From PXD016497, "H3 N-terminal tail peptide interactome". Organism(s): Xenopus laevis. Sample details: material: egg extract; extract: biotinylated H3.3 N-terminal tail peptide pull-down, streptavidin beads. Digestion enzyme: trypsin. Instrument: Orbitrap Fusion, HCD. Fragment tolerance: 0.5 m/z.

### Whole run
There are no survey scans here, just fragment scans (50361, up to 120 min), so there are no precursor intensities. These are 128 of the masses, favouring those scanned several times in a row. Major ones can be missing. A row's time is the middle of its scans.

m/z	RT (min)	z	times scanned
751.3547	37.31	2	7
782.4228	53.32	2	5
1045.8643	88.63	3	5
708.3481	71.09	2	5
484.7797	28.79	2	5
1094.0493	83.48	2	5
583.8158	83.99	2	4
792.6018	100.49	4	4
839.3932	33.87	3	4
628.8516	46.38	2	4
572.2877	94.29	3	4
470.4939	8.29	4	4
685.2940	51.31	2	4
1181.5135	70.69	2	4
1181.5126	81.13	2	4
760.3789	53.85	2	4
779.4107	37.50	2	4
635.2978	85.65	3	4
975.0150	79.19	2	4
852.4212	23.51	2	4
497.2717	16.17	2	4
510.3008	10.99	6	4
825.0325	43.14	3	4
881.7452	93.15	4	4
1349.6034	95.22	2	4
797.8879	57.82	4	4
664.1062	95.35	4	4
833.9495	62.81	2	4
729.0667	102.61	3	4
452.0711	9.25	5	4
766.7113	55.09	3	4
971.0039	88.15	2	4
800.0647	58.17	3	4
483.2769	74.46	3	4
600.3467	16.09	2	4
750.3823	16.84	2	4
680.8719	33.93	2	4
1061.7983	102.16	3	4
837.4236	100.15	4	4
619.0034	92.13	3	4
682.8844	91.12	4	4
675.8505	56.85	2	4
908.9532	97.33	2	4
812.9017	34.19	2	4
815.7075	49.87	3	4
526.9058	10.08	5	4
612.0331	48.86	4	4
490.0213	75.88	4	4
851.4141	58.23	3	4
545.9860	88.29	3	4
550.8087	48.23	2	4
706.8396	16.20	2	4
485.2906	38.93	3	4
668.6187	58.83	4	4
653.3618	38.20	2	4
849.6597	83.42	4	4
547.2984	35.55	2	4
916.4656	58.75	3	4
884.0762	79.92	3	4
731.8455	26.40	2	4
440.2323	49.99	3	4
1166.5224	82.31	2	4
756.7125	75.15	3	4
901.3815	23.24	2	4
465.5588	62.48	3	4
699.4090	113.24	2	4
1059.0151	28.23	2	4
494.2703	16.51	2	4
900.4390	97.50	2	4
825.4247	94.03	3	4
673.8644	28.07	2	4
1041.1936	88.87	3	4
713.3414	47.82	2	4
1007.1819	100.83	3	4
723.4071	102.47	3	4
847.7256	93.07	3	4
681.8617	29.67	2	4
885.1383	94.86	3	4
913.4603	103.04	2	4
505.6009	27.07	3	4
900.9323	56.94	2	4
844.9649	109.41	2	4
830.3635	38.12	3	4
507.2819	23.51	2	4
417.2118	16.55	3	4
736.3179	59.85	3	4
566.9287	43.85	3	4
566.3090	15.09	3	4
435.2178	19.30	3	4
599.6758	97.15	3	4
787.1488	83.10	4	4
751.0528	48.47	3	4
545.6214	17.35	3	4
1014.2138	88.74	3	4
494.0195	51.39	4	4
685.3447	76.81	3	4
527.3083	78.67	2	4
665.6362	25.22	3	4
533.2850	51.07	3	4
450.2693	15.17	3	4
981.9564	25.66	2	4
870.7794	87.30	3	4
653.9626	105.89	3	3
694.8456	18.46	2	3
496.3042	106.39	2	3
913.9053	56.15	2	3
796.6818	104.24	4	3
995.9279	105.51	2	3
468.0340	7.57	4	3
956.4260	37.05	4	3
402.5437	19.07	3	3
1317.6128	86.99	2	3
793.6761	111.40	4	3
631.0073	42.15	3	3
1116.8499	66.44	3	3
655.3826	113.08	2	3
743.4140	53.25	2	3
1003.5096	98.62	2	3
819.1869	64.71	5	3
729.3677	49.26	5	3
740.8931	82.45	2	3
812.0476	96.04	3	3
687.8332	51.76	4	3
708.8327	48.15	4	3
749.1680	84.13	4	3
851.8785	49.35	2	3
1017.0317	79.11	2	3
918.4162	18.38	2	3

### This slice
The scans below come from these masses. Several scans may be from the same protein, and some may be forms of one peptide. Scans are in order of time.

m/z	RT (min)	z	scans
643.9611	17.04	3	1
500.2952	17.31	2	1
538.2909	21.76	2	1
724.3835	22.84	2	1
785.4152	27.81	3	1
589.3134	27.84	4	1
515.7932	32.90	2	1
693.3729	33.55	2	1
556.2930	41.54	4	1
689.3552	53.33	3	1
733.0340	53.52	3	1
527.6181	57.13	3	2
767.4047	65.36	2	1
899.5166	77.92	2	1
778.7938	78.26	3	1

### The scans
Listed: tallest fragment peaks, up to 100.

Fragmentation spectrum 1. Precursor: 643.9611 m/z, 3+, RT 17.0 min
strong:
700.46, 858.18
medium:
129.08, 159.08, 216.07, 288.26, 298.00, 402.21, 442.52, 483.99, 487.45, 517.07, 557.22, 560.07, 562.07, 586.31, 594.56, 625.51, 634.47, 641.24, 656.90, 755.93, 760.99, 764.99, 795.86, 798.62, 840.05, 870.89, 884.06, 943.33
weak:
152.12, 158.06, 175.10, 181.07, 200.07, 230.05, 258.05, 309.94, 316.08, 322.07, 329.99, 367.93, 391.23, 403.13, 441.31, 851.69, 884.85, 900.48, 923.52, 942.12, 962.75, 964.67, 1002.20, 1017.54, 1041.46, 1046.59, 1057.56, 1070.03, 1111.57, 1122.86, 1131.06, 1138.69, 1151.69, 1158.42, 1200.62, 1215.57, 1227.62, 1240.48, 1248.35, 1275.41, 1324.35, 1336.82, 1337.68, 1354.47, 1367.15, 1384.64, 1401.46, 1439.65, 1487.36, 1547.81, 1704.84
Candidate peptides:
#1 SQWESPSPAPSNRDSER (99%)
Interpreted peaks: [(158.06, "y1-NH3"), (159.08, "imm W"), (175.10, "y1"), (216.07, "b2"), (391.23, "y3"), (402.21, "b3"), (441.31, "b8-H2O++"), (656.90, "y12++"), (700.46, "y13++"), (755.93, "y14-H2O++"), (764.99, "y14++"), (858.18, "y15++"), (943.33, "y8-NH3"), (1111.57, "y10-NH3"), (1215.57, "y11")]

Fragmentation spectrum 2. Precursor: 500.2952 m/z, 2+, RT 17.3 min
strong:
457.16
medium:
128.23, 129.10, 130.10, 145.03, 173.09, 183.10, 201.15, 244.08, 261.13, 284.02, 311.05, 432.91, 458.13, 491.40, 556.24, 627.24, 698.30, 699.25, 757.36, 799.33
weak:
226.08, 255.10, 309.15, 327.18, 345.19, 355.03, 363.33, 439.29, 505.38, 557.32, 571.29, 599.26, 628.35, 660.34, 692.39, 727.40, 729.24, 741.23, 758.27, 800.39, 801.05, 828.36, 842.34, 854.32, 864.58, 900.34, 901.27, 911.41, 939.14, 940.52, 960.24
Candidate peptides:
#1 VTTAAVPVNK (99%)
Interpreted peaks: [(129.10, "y1-H2O"), (173.09, "a2"), (183.10, "b2-H2O"), (201.15, "b2"), (244.08, "y2-NH3"), (261.13, "y2"), (284.02, "b3-H2O"), (345.19, "a4"), (355.03, "b4-H2O"), (457.16, "y4"), (458.13, "y4 M+1"), (491.40, "precursor-H2O++"), (556.24, "y5"), (557.32, "y5 M+1"), (627.24, "y6"), (628.35, "y6 M+1"), (698.30, "y7"), (699.25, "y7 M+1"), (799.33, "y8"), (800.39, "y8 M+1"), (900.34, "y9")]

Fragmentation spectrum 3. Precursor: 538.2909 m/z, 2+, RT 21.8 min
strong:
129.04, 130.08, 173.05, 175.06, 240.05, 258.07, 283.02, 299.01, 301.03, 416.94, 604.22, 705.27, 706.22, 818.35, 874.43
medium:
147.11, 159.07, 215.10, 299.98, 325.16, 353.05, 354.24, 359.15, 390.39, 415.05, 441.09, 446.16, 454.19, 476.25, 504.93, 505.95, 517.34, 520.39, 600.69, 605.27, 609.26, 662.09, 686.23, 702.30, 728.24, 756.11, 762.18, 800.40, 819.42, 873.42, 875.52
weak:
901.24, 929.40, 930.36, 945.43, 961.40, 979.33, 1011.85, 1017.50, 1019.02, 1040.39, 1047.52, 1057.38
Candidate peptides:
#1 EQLTSASAIR (99%)
Interpreted peaks: [(175.06, "y1"), (240.05, "b2-H2O"), (258.07, "b2"), (353.05, "b3-H2O"), (359.15, "y3"), (446.16, "y4"), (454.19, "b4-H2O"), (517.34, "y5"), (604.22, "y6"), (605.27, "y6 M+1"), (705.27, "y7"), (706.22, "y7 M+1"), (800.40, "y8-H2O"), (818.35, "y8"), (819.42, "y8 M+1"), (901.24, "b9"), (929.40, "y9-NH3")]

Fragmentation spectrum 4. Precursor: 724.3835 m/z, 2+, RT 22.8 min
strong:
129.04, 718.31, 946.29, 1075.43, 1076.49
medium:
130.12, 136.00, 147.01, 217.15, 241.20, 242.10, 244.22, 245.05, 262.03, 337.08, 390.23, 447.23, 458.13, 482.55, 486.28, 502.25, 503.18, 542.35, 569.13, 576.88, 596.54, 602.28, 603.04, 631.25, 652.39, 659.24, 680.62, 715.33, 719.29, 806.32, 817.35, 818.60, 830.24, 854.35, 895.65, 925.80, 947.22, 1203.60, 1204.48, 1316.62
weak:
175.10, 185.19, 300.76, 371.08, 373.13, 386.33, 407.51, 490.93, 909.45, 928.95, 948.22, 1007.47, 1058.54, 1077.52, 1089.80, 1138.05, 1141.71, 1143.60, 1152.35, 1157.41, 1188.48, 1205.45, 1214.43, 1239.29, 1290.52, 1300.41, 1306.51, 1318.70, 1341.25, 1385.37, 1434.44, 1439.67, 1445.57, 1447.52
Candidate peptides:
#1 MLKEEVSQIQSR (99%)
Interpreted peaks: [(175.10, "y1"), (217.15, "a2"), (245.05, "b2"), (262.03, "y2"), (390.23, "y3"), (486.28, "y4-NH3"), (502.25, "b4"), (503.18, "y4"), (602.28, "y10++"), (631.25, "b5 or y5"), (659.24, "y11++"), (715.33, "precursor-H2O++"), (718.31, "y6"), (719.29, "y6 M+1"), (817.35, "y7"), (946.29, "y8"), (947.22, "y8 M+1"), (1058.54, "b9"), (1075.43, "y9"), (1076.49, "y9 M+1"), (1203.60, "y10"), (1204.48, "y10 M+1"), (1316.62, "y11")]

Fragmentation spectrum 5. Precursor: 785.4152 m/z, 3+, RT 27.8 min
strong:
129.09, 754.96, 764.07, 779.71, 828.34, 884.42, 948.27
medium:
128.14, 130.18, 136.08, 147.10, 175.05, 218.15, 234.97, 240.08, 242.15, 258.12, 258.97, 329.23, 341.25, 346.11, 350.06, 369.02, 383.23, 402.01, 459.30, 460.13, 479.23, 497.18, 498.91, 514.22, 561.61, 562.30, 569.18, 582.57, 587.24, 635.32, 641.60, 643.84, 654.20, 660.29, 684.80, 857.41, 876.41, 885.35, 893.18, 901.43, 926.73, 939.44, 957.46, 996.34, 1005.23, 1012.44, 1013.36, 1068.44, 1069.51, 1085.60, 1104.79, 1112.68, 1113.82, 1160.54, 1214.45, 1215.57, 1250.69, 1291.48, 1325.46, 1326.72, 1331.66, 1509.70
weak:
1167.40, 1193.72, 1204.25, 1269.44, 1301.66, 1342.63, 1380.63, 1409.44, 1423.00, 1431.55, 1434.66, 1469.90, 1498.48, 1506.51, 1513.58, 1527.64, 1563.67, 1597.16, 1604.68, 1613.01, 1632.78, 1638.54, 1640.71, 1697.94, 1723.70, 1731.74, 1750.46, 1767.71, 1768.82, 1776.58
Candidate peptides:
#1 ILREENEKQEQELQQLQAK (99%)
Interpreted peaks: [(129.09, "y1-H2O"), (147.10, "y1"), (218.15, "y2"), (346.11, "y3"), (383.23, "b3"), (459.30, "y4"), (479.23, "y8++"), (569.18, "y5-H2O"), (587.24, "y5"), (635.32, "b10++"), (754.96, "b12-H2O++"), (764.07, "b12++"), (779.71, "precursor-H2O+++"), (828.34, "y7"), (857.41, "y14++"), (884.42, "b7 or b14++"), (939.44, "y8-H2O or b15-H2O++"), (948.27, "b15++"), (957.46, "y8"), (1005.23, "b16++"), (1012.44, "b8"), (1013.36, "b8 M+1"), (1069.51, "b17++"), (1085.60, "y9"), (1104.79, "b18++"), (1214.45, "y10"), (1215.57, "y10 M+1"), (1269.44, "b10"), (1342.63, "y11"), (1767.71, "b14"), (1768.82, "b14 M+1")]

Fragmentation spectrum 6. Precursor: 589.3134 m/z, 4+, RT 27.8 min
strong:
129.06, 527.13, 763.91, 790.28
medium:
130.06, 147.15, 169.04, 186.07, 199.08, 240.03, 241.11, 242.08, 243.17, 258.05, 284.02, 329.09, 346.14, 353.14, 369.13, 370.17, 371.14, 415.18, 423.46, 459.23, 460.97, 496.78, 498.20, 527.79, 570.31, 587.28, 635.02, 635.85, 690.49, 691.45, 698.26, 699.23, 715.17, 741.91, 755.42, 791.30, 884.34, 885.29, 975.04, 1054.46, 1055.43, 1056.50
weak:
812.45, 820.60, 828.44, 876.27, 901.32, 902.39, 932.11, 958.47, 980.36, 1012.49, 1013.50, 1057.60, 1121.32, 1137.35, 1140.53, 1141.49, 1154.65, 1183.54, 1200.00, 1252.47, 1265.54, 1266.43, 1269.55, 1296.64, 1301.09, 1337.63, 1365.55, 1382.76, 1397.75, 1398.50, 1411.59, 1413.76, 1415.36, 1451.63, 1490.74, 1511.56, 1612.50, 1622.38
The same neutral mass as scan 5, in a different charge state and at about the same time. Recurring here: that scan's b8, b10, b12++, y1, y3, y4, y5 and y7.
Candidate peptides:
#1 ILREENEKQEQELQQLQAK (99%)
Interpreted peaks: [(129.06, "y1-H2O"), (147.15, "y1"), (199.08, "a2"), (329.09, "y3-NH3"), (346.14, "y3"), (459.23, "y4"), (570.31, "y5-NH3"), (587.28, "y5"), (690.49, "b11-H2O++"), (698.26, "y6-NH3"), (715.17, "y6"), (755.42, "b6"), (763.91, "b12++"), (820.60, "b13++"), (828.44, "y7"), (884.34, "b7 or b14++"), (1012.49, "b8"), (1121.32, "y18++"), (1140.53, "b9"), (1141.49, "b9 M+1"), (1269.55, "b10"), (1397.75, "b11")]

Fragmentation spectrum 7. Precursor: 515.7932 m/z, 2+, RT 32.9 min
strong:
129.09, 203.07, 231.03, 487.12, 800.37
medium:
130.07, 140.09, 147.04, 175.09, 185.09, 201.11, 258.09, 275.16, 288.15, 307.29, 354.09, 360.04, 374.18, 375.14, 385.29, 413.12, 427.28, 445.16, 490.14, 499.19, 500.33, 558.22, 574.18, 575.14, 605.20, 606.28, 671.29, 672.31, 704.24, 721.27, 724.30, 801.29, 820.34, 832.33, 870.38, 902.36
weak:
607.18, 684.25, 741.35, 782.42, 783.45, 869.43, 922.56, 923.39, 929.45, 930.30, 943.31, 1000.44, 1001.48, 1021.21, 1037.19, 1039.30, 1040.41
Candidate peptides:
#1 TEELLAVQK (99%)
Interpreted peaks: [(129.09, "y1-H2O"), (147.04, "y1"), (203.07, "a2"), (231.03, "b2"), (258.09, "y2-NH3"), (275.16, "y2"), (360.04, "b3"), (374.18, "y3"), (445.16, "y4"), (558.22, "y5"), (671.29, "y6"), (782.42, "y7-H2O"), (800.37, "y7"), (929.45, "y8")]

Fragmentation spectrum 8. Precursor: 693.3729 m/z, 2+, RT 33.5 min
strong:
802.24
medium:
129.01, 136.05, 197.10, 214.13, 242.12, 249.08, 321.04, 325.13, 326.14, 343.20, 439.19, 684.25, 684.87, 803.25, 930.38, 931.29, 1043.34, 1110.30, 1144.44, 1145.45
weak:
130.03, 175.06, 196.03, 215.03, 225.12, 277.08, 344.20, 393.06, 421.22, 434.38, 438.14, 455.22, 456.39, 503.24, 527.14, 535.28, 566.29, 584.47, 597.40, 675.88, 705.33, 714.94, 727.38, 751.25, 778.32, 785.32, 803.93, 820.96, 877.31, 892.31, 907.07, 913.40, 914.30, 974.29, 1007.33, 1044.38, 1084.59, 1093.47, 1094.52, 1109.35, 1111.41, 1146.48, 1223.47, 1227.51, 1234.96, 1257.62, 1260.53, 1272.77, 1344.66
Candidate peptides:
#1 QITLQPTTAAGER (99%)
Interpreted peaks: [(175.06, "y1"), (214.13, "a2"), (225.12, "b2-NH3"), (242.12, "b2"), (325.13, "b3-H2O"), (343.20, "b3"), (438.14, "b4-H2O"), (439.19, "b4-NH3"), (503.24, "y5"), (566.29, "b5-H2O"), (684.25, "precursor-H2O++"), (705.33, "y7"), (785.32, "y8-NH3"), (802.24, "y8"), (803.25, "y8 M+1"), (913.40, "y9-NH3"), (914.30, "y9-NH3 M+1"), (930.38, "y9"), (931.29, "y9 M+1"), (1007.33, "b10-H2O"), (1043.34, "y10"), (1044.38, "y10 M+1"), (1144.44, "y11"), (1145.45, "y11 M+1"), (1257.62, "y12")]

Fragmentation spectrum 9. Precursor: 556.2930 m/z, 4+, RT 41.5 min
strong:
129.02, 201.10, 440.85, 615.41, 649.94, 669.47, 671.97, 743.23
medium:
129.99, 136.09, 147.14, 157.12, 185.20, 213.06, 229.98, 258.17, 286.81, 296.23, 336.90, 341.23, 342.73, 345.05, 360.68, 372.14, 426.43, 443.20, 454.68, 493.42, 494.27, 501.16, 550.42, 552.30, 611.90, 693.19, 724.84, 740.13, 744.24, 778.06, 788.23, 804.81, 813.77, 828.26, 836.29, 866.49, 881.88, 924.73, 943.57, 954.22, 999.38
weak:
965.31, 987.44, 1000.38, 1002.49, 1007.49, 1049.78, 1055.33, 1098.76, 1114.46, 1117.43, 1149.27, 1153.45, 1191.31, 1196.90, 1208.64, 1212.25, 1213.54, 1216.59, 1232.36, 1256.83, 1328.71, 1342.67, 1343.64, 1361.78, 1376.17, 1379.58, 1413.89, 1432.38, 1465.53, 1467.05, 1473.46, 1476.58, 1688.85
Candidate peptides:
#1 RSQELEHLNDDIIRLNEK (99%)
Interpreted peaks: [(129.02, "a1 or y1-H2O"), (147.14, "y1"), (258.17, "y2-H2O"), (440.85, "b7++"), (443.20, "y7++"), (494.27, "y12+++"), (501.16, "b4"), (611.90, "b10++ or b15+++"), (615.41, "y10++"), (649.94, "b16+++"), (669.47, "b11++"), (671.97, "y11++"), (740.13, "y12++"), (743.23, "b6"), (744.24, "b6 M+1"), (804.81, "y13++"), (1342.67, "y11"), (1343.64, "y11 M+1")]

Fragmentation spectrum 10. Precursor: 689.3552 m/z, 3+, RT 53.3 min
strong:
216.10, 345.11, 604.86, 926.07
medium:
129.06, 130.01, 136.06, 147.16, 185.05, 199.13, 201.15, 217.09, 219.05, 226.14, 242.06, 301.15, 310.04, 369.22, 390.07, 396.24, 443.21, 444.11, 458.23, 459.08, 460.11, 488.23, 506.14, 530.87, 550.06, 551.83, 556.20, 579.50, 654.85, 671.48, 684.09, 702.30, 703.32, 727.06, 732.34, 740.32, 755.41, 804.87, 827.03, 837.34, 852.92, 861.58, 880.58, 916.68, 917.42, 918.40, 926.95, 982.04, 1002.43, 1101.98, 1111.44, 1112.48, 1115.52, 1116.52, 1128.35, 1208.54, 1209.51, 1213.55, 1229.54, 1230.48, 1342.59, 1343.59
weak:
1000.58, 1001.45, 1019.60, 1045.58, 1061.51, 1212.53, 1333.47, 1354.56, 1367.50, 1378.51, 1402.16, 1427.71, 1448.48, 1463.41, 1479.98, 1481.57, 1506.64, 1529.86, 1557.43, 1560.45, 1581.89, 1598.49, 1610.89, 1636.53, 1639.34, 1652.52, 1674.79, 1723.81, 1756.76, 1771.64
Relative to scan 9, the neutral mass is about 156.10 Da lighter. Recurring here: scan 9's y1, y7++, y11, y12++ and y13++. Moved by the same mass: that scan's b4 to 345.11 (b3 here).
Candidate peptides:
#1 SQELEHLNDDIIRLNEK (99%)
Interpreted peaks: [(129.06, "y1-H2O"), (147.16, "y1"), (199.13, "b2-NH3"), (216.10, "b2"), (345.11, "b3"), (390.07, "y3"), (443.21, "y7++"), (458.23, "b4"), (740.32, "y12++"), (755.41, "y6-NH3"), (804.87, "y13++"), (837.34, "b7"), (861.58, "y14++"), (926.07, "y15++"), (1000.58, "y8"), (1115.52, "y9"), (1116.52, "y9 M+1"), (1212.53, "y10-NH3"), (1229.54, "y10"), (1230.48, "y10 M+1"), (1342.59, "y11"), (1343.59, "y11 M+1"), (1479.98, "y12")]

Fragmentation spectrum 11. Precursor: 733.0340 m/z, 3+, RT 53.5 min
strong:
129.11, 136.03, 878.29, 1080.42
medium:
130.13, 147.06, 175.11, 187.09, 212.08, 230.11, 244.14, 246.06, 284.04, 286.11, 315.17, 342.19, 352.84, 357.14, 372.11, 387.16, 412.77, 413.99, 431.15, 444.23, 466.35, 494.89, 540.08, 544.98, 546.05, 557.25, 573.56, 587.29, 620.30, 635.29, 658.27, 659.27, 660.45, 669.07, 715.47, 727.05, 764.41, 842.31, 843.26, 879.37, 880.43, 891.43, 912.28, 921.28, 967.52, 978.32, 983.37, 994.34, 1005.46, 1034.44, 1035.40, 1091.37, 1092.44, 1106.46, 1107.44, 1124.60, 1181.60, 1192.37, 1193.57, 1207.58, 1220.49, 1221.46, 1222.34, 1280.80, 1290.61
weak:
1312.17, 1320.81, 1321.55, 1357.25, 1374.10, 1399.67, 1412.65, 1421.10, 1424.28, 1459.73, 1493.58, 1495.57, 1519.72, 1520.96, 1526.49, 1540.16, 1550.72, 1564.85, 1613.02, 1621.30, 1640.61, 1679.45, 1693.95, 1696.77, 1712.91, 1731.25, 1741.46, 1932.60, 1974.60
Candidate peptides:
#1 TARVETPSYTGGVNEEFLAR (99%)
Interpreted peaks: [(136.03, "imm Y"), (175.11, "y1"), (246.06, "y2"), (342.19, "y3-NH3"), (544.98, "b10-H2O++"), (557.25, "b5"), (635.29, "y5"), (658.27, "b6"), (727.05, "precursor-H2O+++"), (764.41, "y6"), (842.31, "b8"), (843.26, "b8 M+1"), (878.29, "y7"), (879.37, "y7 M+1"), (967.52, "b18-H2O++"), (1005.46, "b9"), (1034.44, "y9"), (1091.37, "y10"), (1106.46, "b10"), (1107.44, "b10 M+1"), (1220.49, "b12"), (1640.61, "y15")]

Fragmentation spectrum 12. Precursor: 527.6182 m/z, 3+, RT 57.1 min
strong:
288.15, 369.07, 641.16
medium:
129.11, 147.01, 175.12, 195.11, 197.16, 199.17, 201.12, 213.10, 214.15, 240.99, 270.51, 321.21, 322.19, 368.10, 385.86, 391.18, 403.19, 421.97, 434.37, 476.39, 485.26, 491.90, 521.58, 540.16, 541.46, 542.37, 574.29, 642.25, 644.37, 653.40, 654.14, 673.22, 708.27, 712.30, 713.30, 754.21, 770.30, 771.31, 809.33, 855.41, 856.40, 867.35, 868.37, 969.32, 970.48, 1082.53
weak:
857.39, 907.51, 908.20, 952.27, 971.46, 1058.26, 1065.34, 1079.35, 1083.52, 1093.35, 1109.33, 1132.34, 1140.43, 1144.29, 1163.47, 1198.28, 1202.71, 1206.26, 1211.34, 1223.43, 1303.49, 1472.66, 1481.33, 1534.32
Candidate peptides:
#1 QEQIINTLTHDLR (99%)
Interpreted peaks: [(175.12, "y1"), (270.51, "y4++"), (288.15, "y2"), (321.21, "y5++"), (368.10, "b3-H2O"), (385.86, "b3"), (403.19, "y3"), (485.26, "y8++"), (540.16, "y4"), (541.46, "y9++"), (641.16, "y5"), (642.25, "y5 M+1"), (653.40, "y11-H2O++"), (708.27, "b6-H2O"), (754.21, "y6"), (809.33, "b7-H2O"), (855.41, "y7"), (856.40, "y7 M+1"), (952.27, "y8-NH3"), (969.32, "y8"), (970.48, "y8 M+1"), (1065.34, "y9-NH3"), (1082.53, "y9"), (1083.52, "y9 M+1")]

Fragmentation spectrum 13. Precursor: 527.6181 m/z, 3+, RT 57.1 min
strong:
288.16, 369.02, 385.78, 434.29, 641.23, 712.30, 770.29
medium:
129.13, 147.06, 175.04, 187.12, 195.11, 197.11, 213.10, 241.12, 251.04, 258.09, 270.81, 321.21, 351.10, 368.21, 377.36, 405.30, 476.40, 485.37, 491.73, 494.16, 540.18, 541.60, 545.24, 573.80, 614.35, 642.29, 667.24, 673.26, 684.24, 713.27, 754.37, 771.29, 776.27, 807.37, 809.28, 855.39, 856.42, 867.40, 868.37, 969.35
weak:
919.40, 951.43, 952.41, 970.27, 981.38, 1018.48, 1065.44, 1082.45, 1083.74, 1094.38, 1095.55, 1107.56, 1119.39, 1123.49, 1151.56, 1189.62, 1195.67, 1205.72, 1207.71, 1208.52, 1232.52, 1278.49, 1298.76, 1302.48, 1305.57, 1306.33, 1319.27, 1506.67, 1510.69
The same precursor as scan 12 and at about the same time. Recurring here: scan 12's y5, y5++, y6, y7, y8, y8++, y9 and y9++.
Candidate peptides:
#1 QEQIINTLTHDLR (99%)
Interpreted peaks: [(175.04, "y1"), (258.09, "b2"), (270.81, "y4++"), (288.16, "y2"), (321.21, "y5++"), (369.02, "b3-NH3"), (405.30, "b7-H2O++"), (476.40, "y8-H2O++"), (485.37, "y8++"), (540.18, "y4"), (541.60, "y9++"), (641.23, "y5"), (642.29, "y5 M+1"), (754.37, "y6"), (809.28, "b7-H2O"), (855.39, "y7"), (856.42, "y7 M+1"), (951.43, "y8-H2O"), (952.41, "y8-NH3"), (969.35, "y8"), (970.27, "y8 M+1"), (1065.44, "y9-NH3"), (1082.45, "y9"), (1195.67, "y10")]

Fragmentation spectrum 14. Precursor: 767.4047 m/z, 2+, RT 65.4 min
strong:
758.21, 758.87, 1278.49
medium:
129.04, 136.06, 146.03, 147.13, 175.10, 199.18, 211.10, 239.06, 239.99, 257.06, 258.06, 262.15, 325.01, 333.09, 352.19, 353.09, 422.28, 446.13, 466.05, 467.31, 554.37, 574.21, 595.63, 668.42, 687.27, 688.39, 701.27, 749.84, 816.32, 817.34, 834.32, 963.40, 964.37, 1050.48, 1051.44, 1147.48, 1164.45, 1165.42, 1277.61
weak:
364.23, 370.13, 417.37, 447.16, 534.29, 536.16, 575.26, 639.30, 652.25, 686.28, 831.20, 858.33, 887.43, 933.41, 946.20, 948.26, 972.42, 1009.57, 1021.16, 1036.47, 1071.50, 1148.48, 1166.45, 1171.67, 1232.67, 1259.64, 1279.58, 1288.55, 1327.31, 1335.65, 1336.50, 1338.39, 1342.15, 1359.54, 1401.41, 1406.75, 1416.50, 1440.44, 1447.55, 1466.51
Candidate peptides:
#1 QQLNSFELQLASR (99%)
Interpreted peaks: [(175.10, "y1"), (239.06, "b2-H2O"), (239.99, "b2-NH3"), (257.06, "b2"), (262.15, "y2"), (333.09, "y3"), (352.19, "b3-H2O"), (353.09, "b3-NH3"), (370.13, "b3"), (446.13, "y4"), (447.16, "y4 M+1"), (466.05, "b4-H2O"), (574.21, "y5"), (575.26, "y5 M+1"), (639.30, "y11++"), (687.27, "y6"), (688.39, "y6 M+1"), (701.27, "b6-NH3"), (758.21, "precursor-H2O++"), (816.32, "y7"), (817.34, "y7 M+1"), (963.40, "y8"), (964.37, "y8 M+1"), (1050.48, "y9"), (1051.44, "y9 M+1"), (1071.50, "b9-NH3"), (1147.48, "y10-NH3"), (1148.48, "y10-NH3 M+1"), (1164.45, "y10"), (1259.64, "y11-H2O"), (1277.61, "y11"), (1359.54, "b12")]

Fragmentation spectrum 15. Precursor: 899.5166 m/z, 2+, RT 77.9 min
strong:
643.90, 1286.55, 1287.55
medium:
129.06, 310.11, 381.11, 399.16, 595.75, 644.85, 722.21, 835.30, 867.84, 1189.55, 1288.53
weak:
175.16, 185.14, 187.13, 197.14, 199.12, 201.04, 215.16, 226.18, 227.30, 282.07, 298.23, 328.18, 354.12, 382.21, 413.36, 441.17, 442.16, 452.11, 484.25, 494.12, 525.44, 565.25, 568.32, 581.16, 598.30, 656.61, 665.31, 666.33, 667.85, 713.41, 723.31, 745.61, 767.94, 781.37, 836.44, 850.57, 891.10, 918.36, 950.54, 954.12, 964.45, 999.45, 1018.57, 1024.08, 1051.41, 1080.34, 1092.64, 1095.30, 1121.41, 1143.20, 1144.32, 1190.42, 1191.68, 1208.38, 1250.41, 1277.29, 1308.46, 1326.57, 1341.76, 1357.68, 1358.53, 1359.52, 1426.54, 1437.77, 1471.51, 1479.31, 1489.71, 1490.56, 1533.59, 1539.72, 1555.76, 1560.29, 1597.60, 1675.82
Candidate peptides:
#1 LTILAPPQELGPPPAQR (99%)
Interpreted peaks: [(175.16, "y1"), (187.13, "a2"), (197.14, "b2-H2O"), (215.16, "b2"), (310.11, "b3-H2O"), (328.18, "b3"), (413.36, "a4"), (441.17, "b4"), (484.25, "a5"), (568.32, "y5"), (595.75, "y11++"), (643.90, "y12++"), (665.31, "y6"), (666.33, "y6 M+1"), (722.21, "y7"), (723.31, "y7 M+1"), (835.30, "y8"), (836.44, "y8 M+1"), (964.45, "y9"), (1092.64, "y10"), (1189.55, "y11"), (1190.42, "y11 M+1"), (1286.55, "y12"), (1287.55, "y12 M+1"), (1357.68, "y13"), (1358.53, "y13 M+1")]

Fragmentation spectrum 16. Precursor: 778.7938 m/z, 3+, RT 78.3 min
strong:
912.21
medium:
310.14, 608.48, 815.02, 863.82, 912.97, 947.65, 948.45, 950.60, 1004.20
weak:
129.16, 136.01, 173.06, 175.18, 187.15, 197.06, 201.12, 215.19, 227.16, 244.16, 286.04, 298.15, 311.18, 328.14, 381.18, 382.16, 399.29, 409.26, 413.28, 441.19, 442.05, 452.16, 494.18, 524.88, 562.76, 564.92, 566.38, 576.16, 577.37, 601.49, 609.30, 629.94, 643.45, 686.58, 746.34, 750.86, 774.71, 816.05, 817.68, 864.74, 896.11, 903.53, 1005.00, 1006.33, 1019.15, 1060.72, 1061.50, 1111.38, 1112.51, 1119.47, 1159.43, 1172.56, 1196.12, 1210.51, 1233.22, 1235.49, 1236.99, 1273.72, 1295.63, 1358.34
Against scan 15, the neutral mass is about 536.34 Da heavier. The peaks in common include scan 15's b2 and y1. Shifted by that mass, divided by the ion's charge: scan 15's y11++ to 863.82 (y16++ here), y12++ to 912.21 (y17++ here).
Candidate peptides:
#1 LTILAPPQELGPPPAQRIPVAR (99%)
Interpreted peaks: [(173.06, "y3++"), (175.18, "y1"), (187.15, "a2"), (197.06, "b2-H2O"), (215.19, "b2"), (310.14, "b3-H2O"), (413.28, "a4"), (601.49, "y11++"), (608.48, "y17+++"), (629.94, "y12++"), (686.58, "y13++"), (750.86, "y14++"), (815.02, "y15++"), (863.82, "y16++"), (912.21, "y17++"), (947.65, "y18++"), (1004.20, "y19++"), (1060.72, "y20++"), (1111.38, "y21++")]

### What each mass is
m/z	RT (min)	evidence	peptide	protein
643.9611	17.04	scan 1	SQWESPSPAPSNRDSER	dhx38.L
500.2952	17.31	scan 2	VTTAAVPVNK	Nucleoprotein TPR (A0A974D021)
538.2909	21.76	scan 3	EQLTSASAIR	Nucleoprotein TPR (A0A974D021)
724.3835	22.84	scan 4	MLKEEVSQIQSR	Nucleoprotein TPR (A0A974D021)
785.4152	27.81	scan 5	ILREENEKQEQELQQLQAK	Nucleoprotein TPR (A0A974D021)
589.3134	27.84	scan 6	ILREENEKQEQELQQLQAK	Nucleoprotein TPR (A0A974D021)
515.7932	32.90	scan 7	TEELLAVQK	Nucleoprotein TPR (A0A974D021)
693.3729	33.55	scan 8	QITLQPTTAAGER	Nucleoprotein TPR (A0A974D021)
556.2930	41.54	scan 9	RSQELEHLNDDIIRLNEK	Nucleoprotein TPR (A0A974D021)
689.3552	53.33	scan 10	SQELEHLNDDIIRLNEK	Nucleoprotein TPR (A0A974D021)
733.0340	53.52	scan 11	TARVETPSYTGGVNEEFLAR	dhx38.L
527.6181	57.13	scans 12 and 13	QEQIINTLTHDLR	Nucleoprotein TPR (A0A974D021)
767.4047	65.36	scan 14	QQLNSFELQLASR	Nucleoprotein TPR (A0A974D021)
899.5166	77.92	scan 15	LTILAPPQELGPPPAQR	Nucleoprotein TPR (A0A974D021)
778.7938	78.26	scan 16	LTILAPPQELGPPPAQRIPVAR	Nucleoprotein TPR (A0A974D021)

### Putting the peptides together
- Scans 1 and 11: 2 peptides of Pre-mRNA-splicing factor ATP-dependent RNA helicase PRP16 (dhx38.L, A0A1L8GKT5). These scans cover residues 104-123 and 229-245 of its 1231 residues.
- Scans 2, 3, 4, 5, 6, 7, 8, 9, 10, 12, 13, 14, 15 and 16: 12 peptides of Nucleoprotein TPR (XELAEV_18025631mg, A0A974D021). These scans cover residues 134-151, 205-213, 754-766, 904-916, 1100-1109, 1136-1147, 1274-1292, 1638-1650, 1670-1679 and 2052-2073 of its 2321 residues.